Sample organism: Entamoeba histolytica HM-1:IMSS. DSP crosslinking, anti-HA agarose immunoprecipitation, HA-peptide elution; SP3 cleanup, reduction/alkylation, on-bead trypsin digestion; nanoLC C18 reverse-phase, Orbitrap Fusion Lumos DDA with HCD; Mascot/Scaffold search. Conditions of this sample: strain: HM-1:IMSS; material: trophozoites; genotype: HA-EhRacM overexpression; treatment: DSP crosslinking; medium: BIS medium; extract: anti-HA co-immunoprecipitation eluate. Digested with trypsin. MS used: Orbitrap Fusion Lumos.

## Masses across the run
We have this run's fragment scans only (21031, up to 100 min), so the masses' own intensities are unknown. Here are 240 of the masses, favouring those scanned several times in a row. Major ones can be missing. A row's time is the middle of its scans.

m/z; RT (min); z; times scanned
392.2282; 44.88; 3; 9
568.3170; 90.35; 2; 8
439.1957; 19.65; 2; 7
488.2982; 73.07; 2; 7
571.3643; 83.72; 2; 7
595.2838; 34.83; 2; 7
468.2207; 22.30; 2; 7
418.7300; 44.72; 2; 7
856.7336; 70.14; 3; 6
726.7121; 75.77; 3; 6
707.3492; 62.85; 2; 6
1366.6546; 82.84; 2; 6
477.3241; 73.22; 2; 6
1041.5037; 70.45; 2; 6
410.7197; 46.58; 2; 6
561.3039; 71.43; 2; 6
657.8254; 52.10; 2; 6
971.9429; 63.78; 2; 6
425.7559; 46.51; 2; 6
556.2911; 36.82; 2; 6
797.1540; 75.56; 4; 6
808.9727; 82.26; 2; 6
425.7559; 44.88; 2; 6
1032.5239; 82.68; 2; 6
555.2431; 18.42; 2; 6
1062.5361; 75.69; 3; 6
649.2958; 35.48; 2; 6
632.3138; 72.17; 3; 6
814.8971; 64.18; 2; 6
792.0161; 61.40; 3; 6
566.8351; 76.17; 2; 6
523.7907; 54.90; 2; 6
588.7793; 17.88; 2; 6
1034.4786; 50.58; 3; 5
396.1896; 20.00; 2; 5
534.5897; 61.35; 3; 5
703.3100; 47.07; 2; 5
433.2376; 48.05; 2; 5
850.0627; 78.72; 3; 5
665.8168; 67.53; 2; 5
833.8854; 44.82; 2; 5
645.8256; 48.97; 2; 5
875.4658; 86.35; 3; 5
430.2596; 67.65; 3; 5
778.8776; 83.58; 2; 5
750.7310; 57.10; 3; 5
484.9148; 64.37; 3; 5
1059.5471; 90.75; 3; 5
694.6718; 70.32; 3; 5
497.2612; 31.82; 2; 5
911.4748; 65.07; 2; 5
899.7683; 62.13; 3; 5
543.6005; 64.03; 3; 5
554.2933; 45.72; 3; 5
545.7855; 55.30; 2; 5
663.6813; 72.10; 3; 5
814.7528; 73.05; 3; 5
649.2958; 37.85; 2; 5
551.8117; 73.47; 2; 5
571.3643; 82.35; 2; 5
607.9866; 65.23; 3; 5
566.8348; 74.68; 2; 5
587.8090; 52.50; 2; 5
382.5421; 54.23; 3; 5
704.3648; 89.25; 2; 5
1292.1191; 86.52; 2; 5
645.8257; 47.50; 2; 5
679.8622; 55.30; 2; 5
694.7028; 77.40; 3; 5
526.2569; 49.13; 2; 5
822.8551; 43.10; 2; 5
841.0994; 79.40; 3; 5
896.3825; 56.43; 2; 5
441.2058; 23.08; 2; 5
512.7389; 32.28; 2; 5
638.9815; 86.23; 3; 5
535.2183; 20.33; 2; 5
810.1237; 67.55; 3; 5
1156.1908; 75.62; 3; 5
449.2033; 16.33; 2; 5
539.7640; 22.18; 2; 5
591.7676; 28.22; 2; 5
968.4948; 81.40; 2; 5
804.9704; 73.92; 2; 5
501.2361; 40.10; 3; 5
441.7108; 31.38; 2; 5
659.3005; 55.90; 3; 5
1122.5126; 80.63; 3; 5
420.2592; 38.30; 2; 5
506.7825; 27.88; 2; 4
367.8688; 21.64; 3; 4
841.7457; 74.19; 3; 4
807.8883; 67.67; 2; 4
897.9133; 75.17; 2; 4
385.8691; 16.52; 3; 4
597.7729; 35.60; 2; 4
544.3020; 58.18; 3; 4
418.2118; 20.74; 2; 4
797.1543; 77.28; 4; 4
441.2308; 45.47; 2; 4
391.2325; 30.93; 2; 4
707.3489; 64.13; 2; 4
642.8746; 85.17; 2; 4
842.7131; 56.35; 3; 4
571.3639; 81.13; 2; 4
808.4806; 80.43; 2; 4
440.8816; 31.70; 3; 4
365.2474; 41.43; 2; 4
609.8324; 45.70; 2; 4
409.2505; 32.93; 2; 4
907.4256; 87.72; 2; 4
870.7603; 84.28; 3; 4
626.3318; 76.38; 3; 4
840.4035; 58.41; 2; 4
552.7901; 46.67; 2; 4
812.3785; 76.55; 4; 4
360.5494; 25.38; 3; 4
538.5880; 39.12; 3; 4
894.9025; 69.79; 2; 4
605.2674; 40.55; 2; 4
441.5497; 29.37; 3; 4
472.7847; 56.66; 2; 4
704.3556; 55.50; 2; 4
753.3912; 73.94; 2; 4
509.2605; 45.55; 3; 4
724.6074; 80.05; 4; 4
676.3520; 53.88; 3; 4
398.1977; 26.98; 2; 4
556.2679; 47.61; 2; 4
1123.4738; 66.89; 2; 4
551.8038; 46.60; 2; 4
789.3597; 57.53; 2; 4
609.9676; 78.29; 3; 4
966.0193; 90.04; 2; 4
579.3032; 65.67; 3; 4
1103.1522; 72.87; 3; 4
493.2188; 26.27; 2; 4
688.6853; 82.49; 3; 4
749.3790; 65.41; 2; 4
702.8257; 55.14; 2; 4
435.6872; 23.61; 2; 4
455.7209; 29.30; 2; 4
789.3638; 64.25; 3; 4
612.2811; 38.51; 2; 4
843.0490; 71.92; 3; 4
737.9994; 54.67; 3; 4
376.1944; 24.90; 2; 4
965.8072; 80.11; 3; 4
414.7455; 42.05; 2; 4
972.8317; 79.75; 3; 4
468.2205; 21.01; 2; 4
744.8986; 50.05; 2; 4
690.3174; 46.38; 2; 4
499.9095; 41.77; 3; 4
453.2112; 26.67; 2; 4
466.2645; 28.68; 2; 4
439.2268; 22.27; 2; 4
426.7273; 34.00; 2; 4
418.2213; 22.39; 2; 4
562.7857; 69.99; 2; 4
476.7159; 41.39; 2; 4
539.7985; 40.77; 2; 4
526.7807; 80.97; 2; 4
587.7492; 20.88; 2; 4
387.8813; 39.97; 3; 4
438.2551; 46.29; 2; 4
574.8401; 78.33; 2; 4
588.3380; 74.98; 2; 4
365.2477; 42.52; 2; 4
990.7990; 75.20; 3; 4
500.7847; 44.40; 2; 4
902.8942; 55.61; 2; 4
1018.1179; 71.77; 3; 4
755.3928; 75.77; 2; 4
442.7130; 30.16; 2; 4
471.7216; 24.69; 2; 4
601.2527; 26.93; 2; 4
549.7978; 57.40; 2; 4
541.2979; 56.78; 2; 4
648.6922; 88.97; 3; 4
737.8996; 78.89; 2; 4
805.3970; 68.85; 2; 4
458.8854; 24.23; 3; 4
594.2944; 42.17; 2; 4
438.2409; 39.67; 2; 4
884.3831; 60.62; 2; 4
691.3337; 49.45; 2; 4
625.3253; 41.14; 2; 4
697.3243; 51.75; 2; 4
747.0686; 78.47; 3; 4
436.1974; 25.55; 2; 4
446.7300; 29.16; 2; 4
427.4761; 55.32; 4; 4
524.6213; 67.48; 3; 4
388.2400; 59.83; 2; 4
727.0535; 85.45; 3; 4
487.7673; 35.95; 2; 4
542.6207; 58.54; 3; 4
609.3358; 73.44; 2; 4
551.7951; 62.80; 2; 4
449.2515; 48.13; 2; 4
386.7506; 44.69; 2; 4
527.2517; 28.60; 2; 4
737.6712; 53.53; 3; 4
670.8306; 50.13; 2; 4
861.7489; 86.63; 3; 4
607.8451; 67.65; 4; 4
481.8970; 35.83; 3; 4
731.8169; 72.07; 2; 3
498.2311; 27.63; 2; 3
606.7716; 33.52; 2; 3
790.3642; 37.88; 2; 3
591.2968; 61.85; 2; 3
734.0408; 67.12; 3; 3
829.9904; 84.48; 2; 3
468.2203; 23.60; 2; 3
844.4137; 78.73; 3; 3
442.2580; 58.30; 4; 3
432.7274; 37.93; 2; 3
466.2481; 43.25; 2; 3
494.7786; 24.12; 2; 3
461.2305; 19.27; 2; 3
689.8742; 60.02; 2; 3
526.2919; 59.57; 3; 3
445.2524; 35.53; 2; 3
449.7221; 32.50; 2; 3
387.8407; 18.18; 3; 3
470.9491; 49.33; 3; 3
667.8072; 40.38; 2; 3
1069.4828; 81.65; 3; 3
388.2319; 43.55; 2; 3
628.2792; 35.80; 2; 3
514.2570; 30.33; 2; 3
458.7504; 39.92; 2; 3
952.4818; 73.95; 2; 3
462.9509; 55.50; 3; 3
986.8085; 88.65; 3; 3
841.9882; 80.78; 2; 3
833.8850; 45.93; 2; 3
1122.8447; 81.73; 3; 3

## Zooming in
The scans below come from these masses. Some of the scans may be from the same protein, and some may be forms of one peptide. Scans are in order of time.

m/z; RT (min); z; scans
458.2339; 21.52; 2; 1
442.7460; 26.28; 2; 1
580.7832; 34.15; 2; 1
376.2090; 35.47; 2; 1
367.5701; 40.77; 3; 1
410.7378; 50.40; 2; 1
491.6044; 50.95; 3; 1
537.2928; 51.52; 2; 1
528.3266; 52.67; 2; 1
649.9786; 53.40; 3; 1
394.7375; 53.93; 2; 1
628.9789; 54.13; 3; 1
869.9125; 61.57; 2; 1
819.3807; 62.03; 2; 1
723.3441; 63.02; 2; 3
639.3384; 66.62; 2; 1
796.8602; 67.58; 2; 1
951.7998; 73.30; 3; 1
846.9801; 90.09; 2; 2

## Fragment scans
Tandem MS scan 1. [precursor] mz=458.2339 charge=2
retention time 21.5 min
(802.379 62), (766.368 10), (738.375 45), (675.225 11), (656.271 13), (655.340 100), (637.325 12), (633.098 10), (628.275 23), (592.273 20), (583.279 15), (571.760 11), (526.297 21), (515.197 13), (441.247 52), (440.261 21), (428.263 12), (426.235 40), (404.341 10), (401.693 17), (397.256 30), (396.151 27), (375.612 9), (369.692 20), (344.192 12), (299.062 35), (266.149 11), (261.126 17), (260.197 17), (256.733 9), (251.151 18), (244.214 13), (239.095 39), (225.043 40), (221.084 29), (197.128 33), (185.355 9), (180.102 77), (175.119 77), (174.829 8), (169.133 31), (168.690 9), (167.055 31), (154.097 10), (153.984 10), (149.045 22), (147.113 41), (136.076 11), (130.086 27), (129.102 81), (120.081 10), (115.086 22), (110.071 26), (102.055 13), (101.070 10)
Proposed peptide: LM[+15.9949]EEHLK
Estimated probability: 99%
Source protein: Ras guanine nucleotide exchange factor, putative (EHI_143100, C4MAJ3)
Peaks accounted for:
102.06: imm E
110.07: imm H
129.10: y1-H2O
130.09: y1-NH3
147.11: y1
197.13: b2-CH4SO
260.20: y2
261.13: b2
369.69: y6-CH4SO^2+
396.15: int EEH
397.26: y3
401.69: y6^2+
426.24: parent-CH4SO^2+
526.30: y4
592.27: b5-CH4SO
628.28: a5
637.33: y5-H2O
655.34: y5
656.27: b5
738.38: y6-CH4SO
802.38: y6

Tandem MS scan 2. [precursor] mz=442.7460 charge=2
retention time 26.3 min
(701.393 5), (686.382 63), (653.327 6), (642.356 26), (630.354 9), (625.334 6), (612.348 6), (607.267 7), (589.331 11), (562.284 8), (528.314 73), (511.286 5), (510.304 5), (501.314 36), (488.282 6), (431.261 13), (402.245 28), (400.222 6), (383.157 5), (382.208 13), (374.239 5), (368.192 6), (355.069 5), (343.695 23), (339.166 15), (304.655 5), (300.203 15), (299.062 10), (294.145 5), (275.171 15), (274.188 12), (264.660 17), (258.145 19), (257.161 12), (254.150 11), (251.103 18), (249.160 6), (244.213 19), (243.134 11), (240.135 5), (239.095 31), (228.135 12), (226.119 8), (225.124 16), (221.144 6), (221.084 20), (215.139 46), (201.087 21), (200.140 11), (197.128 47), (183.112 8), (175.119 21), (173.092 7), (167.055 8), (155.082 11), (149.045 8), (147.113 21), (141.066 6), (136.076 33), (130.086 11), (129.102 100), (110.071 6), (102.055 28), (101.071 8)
Proposed peptide: ELNPGVQK
Estimated probability: 98%
Source protein: Ras guanine nucleotide exchange factor, putative (EHI_143100, C4MAJ3)
Peaks accounted for:
101.07: imm Q
102.06: a1
129.10: y1-H2O
130.09: y1-NH3
147.11: y1
215.14: a2
225.12: b2-H2O
243.13: b2
254.15: int PGV
257.16: y2-H2O
258.15: y2-NH3
264.66: y5^2+
275.17: y2
339.17: b3-H2O
368.19: int NPGV
374.24: y3
382.21: int LNPG
431.26: y4
511.29: y5-NH3
528.31: y5
625.33: y6-NH3
642.36: y6

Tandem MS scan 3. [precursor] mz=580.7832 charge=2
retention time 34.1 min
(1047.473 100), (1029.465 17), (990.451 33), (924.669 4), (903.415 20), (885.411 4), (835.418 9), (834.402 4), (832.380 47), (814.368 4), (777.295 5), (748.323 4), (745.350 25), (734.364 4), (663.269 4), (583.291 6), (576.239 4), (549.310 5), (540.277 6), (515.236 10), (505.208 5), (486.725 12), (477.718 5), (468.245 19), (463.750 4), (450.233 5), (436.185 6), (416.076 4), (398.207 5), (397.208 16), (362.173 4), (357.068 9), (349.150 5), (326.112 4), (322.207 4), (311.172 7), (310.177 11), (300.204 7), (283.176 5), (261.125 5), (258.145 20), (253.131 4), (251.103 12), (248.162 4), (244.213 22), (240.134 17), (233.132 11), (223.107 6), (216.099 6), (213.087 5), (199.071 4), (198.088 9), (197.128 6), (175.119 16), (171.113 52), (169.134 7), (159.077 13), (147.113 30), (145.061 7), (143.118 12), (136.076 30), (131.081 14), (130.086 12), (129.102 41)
Proposed peptide: IGSASYNASYK
Estimated probability: 99%
Source protein: Ras guanine nucleotide exchange factor, putative (EHI_143100, C4MAJ3)
Peaks accounted for:
129.10: y1-H2O
130.09: y1-NH3
131.08: int SA-CO
136.08: imm Y
143.12: a2
145.06: int GS
147.11: y1
159.08: int SA
171.11: b2
198.09: int GSA-H2O
216.10: int GSA
223.11: int SY-CO
240.13: b3-H2O
251.10: int SY
258.15: b3
310.18: y2
311.17: b4-H2O
349.15: int YNA
397.21: y3
398.21: b5-H2O
436.19: int ASYN
450.23: y4-H2O
468.25: y4
486.73: y9-H2O^2+
515.24: y10-H2O^2+
745.35: y6
814.37: y7-H2O
832.38: y7
885.41: y8-H2O
903.42: y8
990.45: y9
1029.47: y10-H2O
1047.47: y10

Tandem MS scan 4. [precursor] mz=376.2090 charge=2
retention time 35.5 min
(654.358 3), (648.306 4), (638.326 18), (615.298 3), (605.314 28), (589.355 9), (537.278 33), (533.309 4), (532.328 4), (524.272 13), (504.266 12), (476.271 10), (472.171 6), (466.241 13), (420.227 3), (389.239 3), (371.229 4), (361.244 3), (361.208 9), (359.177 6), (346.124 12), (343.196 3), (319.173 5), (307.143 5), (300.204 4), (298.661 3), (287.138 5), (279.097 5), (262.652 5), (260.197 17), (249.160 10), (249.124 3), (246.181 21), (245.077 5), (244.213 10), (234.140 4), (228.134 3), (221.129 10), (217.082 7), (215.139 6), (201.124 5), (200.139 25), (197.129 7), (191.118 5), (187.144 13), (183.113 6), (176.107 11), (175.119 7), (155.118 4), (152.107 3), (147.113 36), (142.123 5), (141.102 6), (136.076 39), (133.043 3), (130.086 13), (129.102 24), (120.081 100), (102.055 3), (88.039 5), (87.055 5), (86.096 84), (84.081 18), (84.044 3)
Proposed peptide: LTAFGSR
Estimated probability: 95%
Source protein: Ras guanine nucleotide exchange factor, putative (EHI_143100, C4MAJ3)
Peaks accounted for:
86.10: imm L/I
120.08: imm F
175.12: y1
187.14: a2
197.13: b2-H2O
215.14: b2
319.17: y3
466.24: y4
537.28: y5
638.33: y6

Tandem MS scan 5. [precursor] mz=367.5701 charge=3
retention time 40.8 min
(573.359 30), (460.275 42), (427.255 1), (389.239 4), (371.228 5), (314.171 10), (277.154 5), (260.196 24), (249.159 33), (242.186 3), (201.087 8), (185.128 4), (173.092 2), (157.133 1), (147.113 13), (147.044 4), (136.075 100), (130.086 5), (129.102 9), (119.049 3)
Proposed peptide: IILQHLHVK
Estimated probability: 60%
Next best: IEAIRKEIK as its M+1 isotope (confidence 10%); something else (confidence 30%)
Another sequence also explains some of the peaks.
Source protein: Ras guanine nucleotide exchange factor, putative (EHI_143100, C4MAJ3), if the peptide is right
Peaks accounted for under the best match:
129.10: y1-H2O
130.09: y1-NH3
147.11: y1

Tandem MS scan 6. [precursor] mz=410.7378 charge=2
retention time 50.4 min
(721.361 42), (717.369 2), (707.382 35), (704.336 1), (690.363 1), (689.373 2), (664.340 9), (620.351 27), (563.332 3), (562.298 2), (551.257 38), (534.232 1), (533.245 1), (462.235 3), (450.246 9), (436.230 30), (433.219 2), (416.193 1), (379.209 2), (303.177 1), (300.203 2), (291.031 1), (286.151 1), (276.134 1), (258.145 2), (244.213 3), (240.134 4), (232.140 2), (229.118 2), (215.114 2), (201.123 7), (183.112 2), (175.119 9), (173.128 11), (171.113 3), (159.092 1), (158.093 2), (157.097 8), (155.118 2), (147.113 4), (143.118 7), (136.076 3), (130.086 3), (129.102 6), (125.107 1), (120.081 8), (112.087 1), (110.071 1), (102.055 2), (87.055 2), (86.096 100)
Proposed peptide: LSGLFQR
Estimated probability: 99%
Source protein: Ras guanine nucleotide exchange factor, putative (EHI_143100, C4MAJ3)
Peaks accounted for:
86.10: imm L/I
112.09: imm R-NH3
120.08: imm F
143.12: int GL-CO
158.09: y1-NH3
171.11: int GL
173.13: a2
175.12: y1
183.11: b2-H2O
201.12: b2
240.13: b3-H2O
258.15: b3
276.13: int FQ
286.15: y2-NH3
303.18: y2
433.22: y3-NH3
450.25: y3
563.33: y4
620.35: y5
689.37: y6-H2O
690.36: y6-NH3
707.38: y6

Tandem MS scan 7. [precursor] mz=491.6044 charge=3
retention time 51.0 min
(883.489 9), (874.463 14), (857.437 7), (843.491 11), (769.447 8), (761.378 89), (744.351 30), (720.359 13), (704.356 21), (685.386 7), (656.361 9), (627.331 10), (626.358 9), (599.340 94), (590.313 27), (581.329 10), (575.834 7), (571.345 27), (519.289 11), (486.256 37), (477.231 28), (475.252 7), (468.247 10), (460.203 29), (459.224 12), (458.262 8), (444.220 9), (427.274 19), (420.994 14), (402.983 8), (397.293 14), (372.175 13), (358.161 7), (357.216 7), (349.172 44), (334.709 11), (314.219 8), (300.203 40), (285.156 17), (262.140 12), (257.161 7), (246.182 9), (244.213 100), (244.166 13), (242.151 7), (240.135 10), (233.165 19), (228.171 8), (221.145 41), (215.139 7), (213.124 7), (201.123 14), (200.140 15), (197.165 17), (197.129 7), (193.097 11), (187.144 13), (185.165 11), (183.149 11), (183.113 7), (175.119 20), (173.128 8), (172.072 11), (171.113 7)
Proposed peptide: KVEEILGNLQSDK
Estimated probability: 99%
Source protein: Ras guanine nucleotide exchange factor, putative (EHI_143100, C4MAJ3)
Peaks accounted for:
171.11: int LG
172.07: int GN
228.17: b2
242.15: int LQ
262.14: y2
285.16: int LGN
349.17: y3
357.22: b3
358.16: int VEE
372.18: int EEI
458.26: a4
459.22: y4-H2O
460.20: y4-NH3
468.25: b4-H2O
477.23: y4
486.26: b4
571.35: a5
581.33: b5-H2O
590.31: y5
599.34: b5
704.36: y6
744.35: y7-NH3
761.38: y7
769.45: b7
857.44: y8-NH3
874.46: y8
883.49: b8

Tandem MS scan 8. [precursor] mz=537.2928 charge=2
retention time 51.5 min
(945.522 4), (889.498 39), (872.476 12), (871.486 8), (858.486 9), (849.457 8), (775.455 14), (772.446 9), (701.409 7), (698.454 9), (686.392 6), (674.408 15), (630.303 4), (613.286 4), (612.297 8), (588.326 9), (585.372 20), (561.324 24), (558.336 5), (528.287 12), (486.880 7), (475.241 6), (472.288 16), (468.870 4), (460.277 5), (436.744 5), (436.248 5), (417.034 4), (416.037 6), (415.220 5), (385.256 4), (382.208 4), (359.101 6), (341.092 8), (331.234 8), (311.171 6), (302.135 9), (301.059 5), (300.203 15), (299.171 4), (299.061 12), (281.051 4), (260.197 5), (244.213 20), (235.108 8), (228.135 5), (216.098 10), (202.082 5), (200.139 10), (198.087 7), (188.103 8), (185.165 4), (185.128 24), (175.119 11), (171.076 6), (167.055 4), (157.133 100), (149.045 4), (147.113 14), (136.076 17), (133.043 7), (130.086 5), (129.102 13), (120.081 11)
Proposed peptide: QSC[+57.0215]IISPLR
Estimated probability: 99%
Source protein: Ras guanine nucleotide exchange factor, putative (EHI_143100, C4MAJ3)
Peaks accounted for:
133.04: imm C(cam)
175.12: y1
188.10: a2
198.09: b2-H2O
216.10: b2
228.14: y4-NH3^2+
359.10: b3-NH3
385.26: y3
472.29: y4
528.29: parent-H2O^2+
585.37: y5
698.45: y6
858.49: y7
945.52: y8
Likely co-fragmented peptide: AINTITEAIK [z=2] - y1 147.11, b2 185.13, y2 260.20, b3 299.17, y3 331.23, y4 460.28, y5 561.32, y6 674.41, y7 775.46, y8 889.50

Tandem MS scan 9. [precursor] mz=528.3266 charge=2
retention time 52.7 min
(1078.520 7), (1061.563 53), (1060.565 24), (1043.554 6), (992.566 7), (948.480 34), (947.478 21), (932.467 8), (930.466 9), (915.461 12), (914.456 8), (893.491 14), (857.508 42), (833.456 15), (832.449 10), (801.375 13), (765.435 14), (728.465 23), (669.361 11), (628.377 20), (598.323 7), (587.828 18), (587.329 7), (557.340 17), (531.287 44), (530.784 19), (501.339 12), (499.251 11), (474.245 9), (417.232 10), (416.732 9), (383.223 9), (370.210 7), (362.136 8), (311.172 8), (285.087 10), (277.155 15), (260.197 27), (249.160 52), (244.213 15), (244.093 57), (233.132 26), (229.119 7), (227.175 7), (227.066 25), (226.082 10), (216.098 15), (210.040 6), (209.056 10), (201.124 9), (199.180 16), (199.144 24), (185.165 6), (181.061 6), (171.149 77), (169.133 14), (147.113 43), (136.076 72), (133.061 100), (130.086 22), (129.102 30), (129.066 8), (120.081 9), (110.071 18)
Proposed peptide: VVEGAVAAVIK
Estimated probability: 99%
Source protein: Ras guanine nucleotide exchange factor, putative (EHI_143100, C4MAJ3)
Peaks accounted for:
129.10: y1-H2O
130.09: y1-NH3
147.11: y1
171.15: a2
199.14: b2
260.20: y2
501.34: y5
728.47: y8
857.51: y9

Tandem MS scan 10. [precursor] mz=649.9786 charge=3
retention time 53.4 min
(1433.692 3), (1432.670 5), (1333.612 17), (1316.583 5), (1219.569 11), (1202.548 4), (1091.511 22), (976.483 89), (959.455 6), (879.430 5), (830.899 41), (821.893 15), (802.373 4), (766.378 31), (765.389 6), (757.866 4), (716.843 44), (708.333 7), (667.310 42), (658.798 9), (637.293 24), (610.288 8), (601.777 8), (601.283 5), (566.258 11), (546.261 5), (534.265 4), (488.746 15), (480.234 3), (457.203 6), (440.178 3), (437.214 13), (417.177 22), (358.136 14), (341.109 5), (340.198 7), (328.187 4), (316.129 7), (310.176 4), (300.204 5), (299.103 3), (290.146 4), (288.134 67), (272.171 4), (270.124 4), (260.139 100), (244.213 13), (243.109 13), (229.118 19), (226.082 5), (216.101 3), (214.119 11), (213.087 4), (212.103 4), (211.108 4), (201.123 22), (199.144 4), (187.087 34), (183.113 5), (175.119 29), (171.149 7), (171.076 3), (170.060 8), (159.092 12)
Proposed peptide: TWEVVNQDPNKAEFDR
Estimated probability: 99%
Source protein: Ras guanine nucleotide exchange factor, putative (EHI_143100, C4MAJ3)
Peaks accounted for:
159.09: imm W
171.15: int VV-CO
175.12: y1
199.14: int VV
201.12: int EV-CO
211.11: int EV-H2O
212.10: int PN
213.09: int DP
214.12: int VN
229.12: int EV
243.11: int NQ
260.14: a2
270.12: b2-H2O
288.13: b2
290.15: y2
310.18: int EVV-H2O
316.13: int WE
328.19: int EVV
340.20: int PNK
358.14: int NQD
417.18: b3
437.21: y3
457.20: int VNQD
480.23: y8-NH3^2+
488.75: y8^2+
546.26: y9^2+
566.26: y4
601.28: y10-H2O^2+
601.78: y10-NH3^2+
610.29: y10^2+
637.29: y5
658.80: y11-NH3^2+
667.31: y11^2+
708.33: y12-NH3^2+
716.84: y12^2+
757.87: y13-NH3^2+
765.39: y6
766.38: y13^2+
821.89: y14-H2O^2+
830.90: y14^2+
879.43: y7
959.46: y8-NH3
976.48: y8
1091.51: y9
1202.55: y10-NH3
1219.57: y10
1316.58: y11-NH3
1333.61: y11
1432.67: y12

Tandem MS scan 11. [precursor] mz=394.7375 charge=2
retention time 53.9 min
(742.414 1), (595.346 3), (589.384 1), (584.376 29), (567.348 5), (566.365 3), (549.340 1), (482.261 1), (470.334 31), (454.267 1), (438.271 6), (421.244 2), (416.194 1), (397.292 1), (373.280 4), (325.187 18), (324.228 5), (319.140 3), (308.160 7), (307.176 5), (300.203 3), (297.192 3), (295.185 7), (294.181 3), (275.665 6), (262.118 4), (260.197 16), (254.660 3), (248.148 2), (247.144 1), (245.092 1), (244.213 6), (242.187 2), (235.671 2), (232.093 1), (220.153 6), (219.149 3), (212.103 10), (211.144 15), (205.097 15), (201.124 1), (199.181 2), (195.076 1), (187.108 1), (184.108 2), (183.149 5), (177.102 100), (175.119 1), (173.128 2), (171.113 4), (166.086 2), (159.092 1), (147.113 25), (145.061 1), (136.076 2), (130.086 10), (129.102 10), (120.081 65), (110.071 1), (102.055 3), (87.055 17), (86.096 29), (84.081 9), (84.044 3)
Proposed peptide: GFNPLIK
Estimated probability: 99%
Source protein: Ras guanine nucleotide exchange factor, putative (EHI_143100, C4MAJ3)
Peaks accounted for:
84.08: imm K-NH3
86.10: imm L/I
87.06: imm N
120.08: imm F
129.10: y1-H2O
130.09: y1-NH3
147.11: y1
177.10: a2
183.15: int PL-CO
184.11: int NP-CO
205.10: b2
211.14: int PL
212.10: int NP
235.67: y4^2+
242.19: y2-H2O
260.20: y2
262.12: int FN
319.14: b3
324.23: int PLI
325.19: int NPL
373.28: y3
416.19: b4
438.27: int NPLI
470.33: y4
567.35: y5-NH3
584.38: y5

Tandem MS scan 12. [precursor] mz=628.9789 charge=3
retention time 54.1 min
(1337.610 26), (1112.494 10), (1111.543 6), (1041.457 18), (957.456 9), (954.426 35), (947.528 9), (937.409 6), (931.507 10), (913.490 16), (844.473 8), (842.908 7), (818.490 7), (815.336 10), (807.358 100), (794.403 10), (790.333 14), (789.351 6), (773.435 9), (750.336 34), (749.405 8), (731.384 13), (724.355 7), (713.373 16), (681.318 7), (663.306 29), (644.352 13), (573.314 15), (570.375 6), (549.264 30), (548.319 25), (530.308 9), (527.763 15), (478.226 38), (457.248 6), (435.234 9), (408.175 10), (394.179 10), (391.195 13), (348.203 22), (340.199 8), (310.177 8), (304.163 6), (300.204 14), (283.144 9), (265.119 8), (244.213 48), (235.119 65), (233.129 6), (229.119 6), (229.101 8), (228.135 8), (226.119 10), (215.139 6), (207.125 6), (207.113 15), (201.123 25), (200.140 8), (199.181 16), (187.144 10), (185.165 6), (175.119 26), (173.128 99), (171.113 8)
Proposed peptide: SIPHLPQASFGSNASSER
Estimated probability: 99%
Source protein: Ras guanine nucleotide exchange factor, putative (EHI_143100, C4MAJ3)
Peaks accounted for:
173.13: a2
175.12: y1
201.12: b2
207.13: int PH-CO
226.12: int PQ
235.12: int PH
304.16: y2
348.20: int IPH
391.20: y3
435.23: b4
457.25: b9-H2O^2+
478.23: y4
530.31: b5-H2O
548.32: b5
549.26: y5
573.31: int PHLPQ
644.35: int PHLPQA
663.31: y6
750.34: y7
773.44: b7
789.35: y8-H2O
790.33: y8-NH3
807.36: y8
842.91: y16^2+
844.47: b8
913.49: b9-H2O
931.51: b9
937.41: y9-NH3
954.43: y9
1041.46: y10
1112.49: y11
1337.61: y13

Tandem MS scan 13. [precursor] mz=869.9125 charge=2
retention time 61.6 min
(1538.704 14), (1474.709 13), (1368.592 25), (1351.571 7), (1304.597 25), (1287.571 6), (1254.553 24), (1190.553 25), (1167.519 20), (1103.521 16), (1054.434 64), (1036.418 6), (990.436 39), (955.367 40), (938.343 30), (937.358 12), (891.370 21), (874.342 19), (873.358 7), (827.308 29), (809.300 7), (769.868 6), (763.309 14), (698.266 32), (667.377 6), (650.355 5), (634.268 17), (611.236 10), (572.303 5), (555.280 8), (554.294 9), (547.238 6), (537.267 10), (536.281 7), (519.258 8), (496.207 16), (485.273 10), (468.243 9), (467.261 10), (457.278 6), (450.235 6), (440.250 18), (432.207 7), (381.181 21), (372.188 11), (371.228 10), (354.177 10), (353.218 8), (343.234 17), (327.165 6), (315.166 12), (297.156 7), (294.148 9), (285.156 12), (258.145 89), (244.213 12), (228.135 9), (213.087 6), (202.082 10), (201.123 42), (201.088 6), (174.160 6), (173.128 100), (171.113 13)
Proposed peptide: SIGLNSLVQESDDSM[+15.9949]K
Estimated probability: 99%
Source protein: Ras guanine nucleotide exchange factor, putative (EHI_143100, C4MAJ3)
Peaks accounted for:
171.11: int IG
173.13: a2
201.12: b2
202.08: int NS
228.14: int LN
258.15: b3
285.16: int GLN
294.15: y2
297.16: int LNS-H2O
315.17: int LNS
343.23: a4
353.22: b4-H2O
371.23: b4
372.19: int GLNS
381.18: y3
432.21: y4-CH4SO
457.28: a5
467.26: b5-H2O
468.24: b5-NH3
485.27: b5
496.21: y4
547.24: y5-CH4SO
554.29: b6-H2O
555.28: b6-NH3
572.30: b6
611.24: y5
634.27: y6-CH4SO
667.38: b7-H2O
698.27: y6
763.31: y7-CH4SO
809.30: y7-H2O
827.31: y7
891.37: y8-CH4SO
937.36: y8-H2O
938.34: y8-NH3
955.37: y8
990.44: y9-CH4SO
1036.42: y9-H2O
1054.43: y9
1103.52: y10-CH4SO
1167.52: y10
1190.55: y11-CH4SO
1254.55: y11
1304.60: y12-CH4SO
1351.57: y12-NH3
1368.59: y12
1474.71: y14-CH4SO
1538.70: y14

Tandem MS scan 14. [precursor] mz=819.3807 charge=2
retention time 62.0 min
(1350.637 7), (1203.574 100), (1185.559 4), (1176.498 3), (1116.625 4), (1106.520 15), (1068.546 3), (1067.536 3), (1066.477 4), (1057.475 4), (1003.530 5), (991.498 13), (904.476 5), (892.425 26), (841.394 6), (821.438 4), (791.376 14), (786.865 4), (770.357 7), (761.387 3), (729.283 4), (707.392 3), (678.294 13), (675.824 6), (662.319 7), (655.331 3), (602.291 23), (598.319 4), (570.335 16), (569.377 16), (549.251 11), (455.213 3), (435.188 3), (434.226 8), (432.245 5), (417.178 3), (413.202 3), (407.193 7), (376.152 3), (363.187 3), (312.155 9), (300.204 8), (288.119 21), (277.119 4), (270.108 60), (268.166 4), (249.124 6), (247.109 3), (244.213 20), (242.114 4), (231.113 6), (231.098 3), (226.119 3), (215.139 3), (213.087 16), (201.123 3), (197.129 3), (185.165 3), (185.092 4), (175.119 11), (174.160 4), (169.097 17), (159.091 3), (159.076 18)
Proposed peptide: GTEFPDVTLEDASEK
Estimated probability: 99%
Source protein: Ras guanine nucleotide exchange factor, putative (EHI_143100, C4MAJ3)
Peaks accounted for:
159.08: b2
185.09: int PD-CO
197.13: int TL-H2O
201.12: int VT
213.09: int PD
215.14: int TL
231.10: int TE
249.12: int EF-CO
270.11: b3-H2O
277.12: int EF
288.12: b3
312.16: int PDV
363.19: y3
407.19: a4
413.20: int PDVT
417.18: b4-H2O
434.23: y4
435.19: b4
549.25: y5
602.29: y11^2+
655.33: int PDVTLE
675.82: y12^2+
678.29: y6
791.38: y7
892.43: y8
991.50: y9
1106.52: y10
1185.56: y11-H2O
1203.57: y11
1350.64: y12

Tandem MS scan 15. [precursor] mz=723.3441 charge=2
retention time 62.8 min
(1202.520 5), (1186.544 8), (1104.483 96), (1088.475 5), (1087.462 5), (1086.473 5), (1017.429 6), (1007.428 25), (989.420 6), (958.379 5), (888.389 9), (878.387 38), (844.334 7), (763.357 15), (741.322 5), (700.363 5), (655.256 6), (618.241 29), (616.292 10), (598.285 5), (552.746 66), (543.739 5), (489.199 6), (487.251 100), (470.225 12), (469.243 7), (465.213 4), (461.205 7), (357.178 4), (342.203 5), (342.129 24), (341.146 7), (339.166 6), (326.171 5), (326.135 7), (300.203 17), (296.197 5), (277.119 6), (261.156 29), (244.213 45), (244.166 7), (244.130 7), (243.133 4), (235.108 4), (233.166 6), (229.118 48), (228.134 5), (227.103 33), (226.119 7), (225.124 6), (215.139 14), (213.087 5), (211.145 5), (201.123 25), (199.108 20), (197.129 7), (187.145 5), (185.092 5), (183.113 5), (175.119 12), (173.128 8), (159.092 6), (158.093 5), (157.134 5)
Proposed peptide: LDIPEDFEPENK
Estimated probability: 99%
Source protein: Ras guanine nucleotide exchange factor, putative (EHI_143100, C4MAJ3)
Peaks accounted for:
199.11: int PE-CO
201.12: a2
211.15: int IP
227.10: int PE
229.12: b2
244.13: y2-NH3
261.16: y2
277.12: int FE
326.17: int DIP
341.15: int PEN
342.13: int PED
342.20: b3
469.24: y4-H2O
470.23: y4-NH3
487.25: y4
489.20: int PEDF
543.74: y9-H2O^2+
552.75: y9^2+
598.29: y5-H2O
616.29: y5
618.24: int PEDFE
763.36: y6
878.39: y7
989.42: y8-H2O
1007.43: y8
1086.47: y9-H2O
1087.46: y9-NH3
1088.48: y9-NH3 M+1
1104.48: y9

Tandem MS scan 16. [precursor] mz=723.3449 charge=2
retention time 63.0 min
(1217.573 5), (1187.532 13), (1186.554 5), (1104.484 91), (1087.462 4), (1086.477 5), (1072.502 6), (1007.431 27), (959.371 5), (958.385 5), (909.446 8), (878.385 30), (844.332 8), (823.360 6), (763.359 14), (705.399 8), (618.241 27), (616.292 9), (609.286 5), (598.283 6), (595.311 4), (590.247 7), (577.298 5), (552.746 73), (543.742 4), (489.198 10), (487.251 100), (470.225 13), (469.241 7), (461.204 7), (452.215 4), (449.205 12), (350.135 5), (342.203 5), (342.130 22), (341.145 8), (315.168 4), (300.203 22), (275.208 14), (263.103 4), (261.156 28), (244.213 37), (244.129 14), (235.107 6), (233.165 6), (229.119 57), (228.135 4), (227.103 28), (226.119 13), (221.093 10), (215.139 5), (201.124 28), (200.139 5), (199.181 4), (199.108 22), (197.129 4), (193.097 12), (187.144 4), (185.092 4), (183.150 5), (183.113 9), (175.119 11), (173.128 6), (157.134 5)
The same precursor as scan 15 and at about the same time. The peaks in common include scan 15's y2, y4, y5, y6, y7, y8, y9 and y9^2+.
Proposed peptide: LDIPEDFEPENK
Estimated probability: 99%
Source protein: Ras guanine nucleotide exchange factor, putative (EHI_143100, C4MAJ3)
Peaks accounted for:
199.11: int PE-CO
201.12: a2
227.10: int PE
229.12: b2
235.11: int DF-CO
244.13: y2-NH3
261.16: y2
263.10: int DF
341.15: int PEN
342.13: int PED
342.20: b3
469.24: y4-H2O
470.23: y4-NH3
487.25: y4
489.20: int PEDF
543.74: y9-H2O^2+
552.75: y9^2+
598.28: y5-H2O
609.29: y10^2+
616.29: y5
618.24: int PEDFE
763.36: y6
878.39: y7
1007.43: y8
1086.48: y9-H2O
1087.46: y9-NH3
1104.48: y9
1217.57: y10

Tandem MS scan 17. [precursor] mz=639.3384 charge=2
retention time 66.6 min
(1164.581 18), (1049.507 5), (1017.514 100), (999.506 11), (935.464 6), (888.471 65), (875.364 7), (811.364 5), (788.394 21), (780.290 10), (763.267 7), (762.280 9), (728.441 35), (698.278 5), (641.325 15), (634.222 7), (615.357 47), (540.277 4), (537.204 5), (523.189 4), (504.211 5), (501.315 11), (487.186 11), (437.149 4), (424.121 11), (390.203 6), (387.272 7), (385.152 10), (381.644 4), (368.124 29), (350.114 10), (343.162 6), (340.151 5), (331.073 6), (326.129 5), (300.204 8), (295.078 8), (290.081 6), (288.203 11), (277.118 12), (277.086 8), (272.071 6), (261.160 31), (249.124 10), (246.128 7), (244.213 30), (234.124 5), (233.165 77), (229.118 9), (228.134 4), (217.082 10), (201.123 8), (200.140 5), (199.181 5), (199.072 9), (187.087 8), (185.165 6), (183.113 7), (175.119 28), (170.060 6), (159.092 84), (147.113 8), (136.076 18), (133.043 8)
Proposed peptide: LFEC[+57.0215]INNVIR
Estimated probability: 99%
Source protein: Ras guanine nucleotide exchange factor, putative (EHI_143100, C4MAJ3)
Peaks accounted for:
133.04: imm C(cam)
175.12: y1
200.14: int IN-CO
228.13: int IN
233.17: a2
249.12: int FE-CO
261.16: b2
272.07: int EC[+57.0215]-H2O
277.12: int FE
288.20: y2
290.08: int EC[+57.0215]
387.27: y3
390.20: b3
437.15: int FEC[+57.0215]
501.32: y4
615.36: y5
728.44: y6
888.47: y7
999.51: y8-H2O
1017.51: y8
1164.58: y9

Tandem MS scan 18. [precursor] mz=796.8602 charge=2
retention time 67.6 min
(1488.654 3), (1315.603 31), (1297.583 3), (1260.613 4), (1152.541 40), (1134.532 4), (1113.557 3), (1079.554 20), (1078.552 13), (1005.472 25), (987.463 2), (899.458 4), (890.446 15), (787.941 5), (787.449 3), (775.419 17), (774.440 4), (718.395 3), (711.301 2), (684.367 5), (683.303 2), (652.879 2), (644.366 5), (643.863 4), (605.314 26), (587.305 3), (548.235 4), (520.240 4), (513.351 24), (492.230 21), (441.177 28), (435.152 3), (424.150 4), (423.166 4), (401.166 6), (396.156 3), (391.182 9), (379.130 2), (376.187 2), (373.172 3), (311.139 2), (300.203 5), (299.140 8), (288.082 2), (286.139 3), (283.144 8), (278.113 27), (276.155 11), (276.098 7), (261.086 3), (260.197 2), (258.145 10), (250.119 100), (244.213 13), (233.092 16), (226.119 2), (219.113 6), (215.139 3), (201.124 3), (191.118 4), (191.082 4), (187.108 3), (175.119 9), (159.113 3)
Proposed peptide: NYYFDDGILTDEK
Estimated probability: 99%
Source protein: Ras guanine nucleotide exchange factor, putative (EHI_143100, C4MAJ3)
Peaks accounted for:
215.14: int LT
250.12: a2
258.15: y2-H2O
261.09: b2-NH3
276.16: y2
278.11: b2
283.14: int YF-CO
286.14: int DGI
288.08: int DDG
311.14: int YF
373.17: y3-H2O
391.18: y3
401.17: int DDGI
423.17: b3-H2O
424.15: b3-NH3
435.15: int FDDG
441.18: b3
492.23: y4
587.31: y5-H2O
605.31: y5
718.40: y6
775.42: y7
890.45: y8
987.46: y9-H2O
1005.47: y9
1134.53: y10-H2O
1152.54: y10
1297.58: y11-H2O
1315.60: y11

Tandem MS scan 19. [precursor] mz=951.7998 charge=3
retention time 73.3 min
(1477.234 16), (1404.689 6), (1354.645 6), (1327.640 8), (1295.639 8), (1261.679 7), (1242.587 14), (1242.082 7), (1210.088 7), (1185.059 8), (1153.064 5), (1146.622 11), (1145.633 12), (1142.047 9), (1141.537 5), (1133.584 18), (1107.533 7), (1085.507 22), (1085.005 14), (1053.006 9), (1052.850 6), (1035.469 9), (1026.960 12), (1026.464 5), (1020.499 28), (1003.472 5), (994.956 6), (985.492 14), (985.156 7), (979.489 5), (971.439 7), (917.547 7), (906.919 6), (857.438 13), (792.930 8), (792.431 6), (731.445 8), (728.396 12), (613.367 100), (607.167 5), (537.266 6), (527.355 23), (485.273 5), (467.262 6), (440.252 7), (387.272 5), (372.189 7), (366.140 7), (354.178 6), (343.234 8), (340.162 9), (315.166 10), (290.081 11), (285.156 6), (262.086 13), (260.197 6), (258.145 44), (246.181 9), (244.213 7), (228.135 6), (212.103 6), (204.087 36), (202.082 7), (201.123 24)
Against scan 13, this peptide measures about 1114.57 Da heavier. Recurring here: that scan's b2, b3 and b5.
Proposed peptide: SIGLNSLVQESDDSM[+15.9949]KLYEDPEVLR
Estimated probability: 99%
Source protein: Ras guanine nucleotide exchange factor, putative (EHI_143100, C4MAJ3)
Peaks accounted for:
201.12: b2
202.08: int NS
228.14: int LN
258.15: b3
285.16: int GLN
315.17: int LNS
372.19: int GLNS
387.27: y3
467.26: b5-H2O
485.27: b5
613.37: y5
728.40: y6
857.44: y7
906.92: y15^2+
971.44: y16^2+
1003.47: y8-NH3
1020.50: y8
1026.46: y17-H2O^2+
1026.96: y17-NH3^2+
1035.47: y17^2+
1053.01: y18-CH4SO^2+
1085.01: y18^2+
1085.51: y18^2+ M+1
1133.58: y9
1141.54: y19^2+
1142.05: y19^2+ M+1
1153.06: y20-CH4SO^2+
1185.06: y20^2+
1210.09: y21-CH4SO^2+
1242.08: y21^2+
1242.59: y21^2+ M+1
1261.68: y10
Likely co-fragmented peptide: GDFPNQVNNSVGFPGILK [z=2] - y2 260.20, y5 527.36, y7 731.45, y9 917.55, y11 1145.63

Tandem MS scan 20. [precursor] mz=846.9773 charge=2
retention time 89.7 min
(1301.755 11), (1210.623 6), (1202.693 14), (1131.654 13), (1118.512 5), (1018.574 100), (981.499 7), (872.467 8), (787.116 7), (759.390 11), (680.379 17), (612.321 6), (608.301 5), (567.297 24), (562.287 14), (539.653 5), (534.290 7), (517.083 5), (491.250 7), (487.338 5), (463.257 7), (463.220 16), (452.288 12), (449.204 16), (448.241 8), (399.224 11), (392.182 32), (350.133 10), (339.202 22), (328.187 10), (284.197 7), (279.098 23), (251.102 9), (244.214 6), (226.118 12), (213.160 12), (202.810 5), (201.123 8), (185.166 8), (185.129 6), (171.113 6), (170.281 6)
Proposed peptide: YDIVAIPQIIC[+57.0215]FIK
Estimated probability: 99%
Source protein: Ras guanine nucleotide exchange factor, putative (EHI_143100, C4MAJ3)
Peaks accounted for:
171.11: int VA
185.13: int AI
185.17: int IV-CO
213.16: int IV
226.12: int PQ
251.10: a2
279.10: b2
284.20: int IVA
328.19: int DIV
339.20: int IPQ
392.18: b3
399.22: int DIVA
452.29: int IPQI
463.26: a4
491.25: b4
534.29: a5
562.29: b5
567.30: y4
612.32: int PQIIC[+57.0215]
680.38: y5
759.39: int PQIIC[+57.0215]F
1018.57: y8
1131.65: y9
1202.69: y10
1301.76: y11

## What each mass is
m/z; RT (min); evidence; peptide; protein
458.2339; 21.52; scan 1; LM[+15.9949]EEHLK; Ras guanine nucleotide exchange factor, putative (C4MAJ3)
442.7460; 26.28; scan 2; ELNPGVQK; Ras guanine nucleotide exchange factor, putative (C4MAJ3)
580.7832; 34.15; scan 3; IGSASYNASYK; Ras guanine nucleotide exchange factor, putative (C4MAJ3)
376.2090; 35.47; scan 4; LTAFGSR; Ras guanine nucleotide exchange factor, putative (C4MAJ3)
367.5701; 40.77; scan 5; IILQHLHVK (uncertain); Ras guanine nucleotide exchange factor, putative (C4MAJ3), if the peptide is right
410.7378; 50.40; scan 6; LSGLFQR; Ras guanine nucleotide exchange factor, putative (C4MAJ3)
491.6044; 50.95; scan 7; KVEEILGNLQSDK; Ras guanine nucleotide exchange factor, putative (C4MAJ3)
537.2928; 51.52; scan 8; QSC[+57.0215]IISPLR; Ras guanine nucleotide exchange factor, putative (C4MAJ3)
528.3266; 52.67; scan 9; VVEGAVAAVIK; Ras guanine nucleotide exchange factor, putative (C4MAJ3)
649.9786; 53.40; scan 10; TWEVVNQDPNKAEFDR; Ras guanine nucleotide exchange factor, putative (C4MAJ3)
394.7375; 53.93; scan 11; GFNPLIK; Ras guanine nucleotide exchange factor, putative (C4MAJ3)
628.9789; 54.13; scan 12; SIPHLPQASFGSNASSER; Ras guanine nucleotide exchange factor, putative (C4MAJ3)
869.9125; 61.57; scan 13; SIGLNSLVQESDDSM[+15.9949]K; Ras guanine nucleotide exchange factor, putative (C4MAJ3)
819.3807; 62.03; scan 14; GTEFPDVTLEDASEK; Ras guanine nucleotide exchange factor, putative (C4MAJ3)
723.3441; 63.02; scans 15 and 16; LDIPEDFEPENK; Ras guanine nucleotide exchange factor, putative (C4MAJ3)
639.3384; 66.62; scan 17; LFEC[+57.0215]INNVIR; Ras guanine nucleotide exchange factor, putative (C4MAJ3)
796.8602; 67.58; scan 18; NYYFDDGILTDEK; Ras guanine nucleotide exchange factor, putative (C4MAJ3)
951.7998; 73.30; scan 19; SIGLNSLVQESDDSM[+15.9949]KLYEDPEVLR; Ras guanine nucleotide exchange factor, putative (C4MAJ3)
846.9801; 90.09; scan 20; YDIVAIPQIIC[+57.0215]FIK; Ras guanine nucleotide exchange factor, putative (C4MAJ3)

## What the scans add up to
- Scans 1, 2, 3, 4, 6, 7, 8, 9, 10, 11, 12, 13, 14, 15, 16, 17, 18, 19 and 20: 18 peptides of Ras guanine nucleotide exchange factor, putative (EHI_143100, C4MAJ3). These scans cover residues 79-89, 91-108, 143-155, 213-220, 303-327, 330-344, 355-361, 390-401, 441-458, 476-491, 634-656, 707-716 and 722-748 of its 763 residues. Scan 5 may belong here too.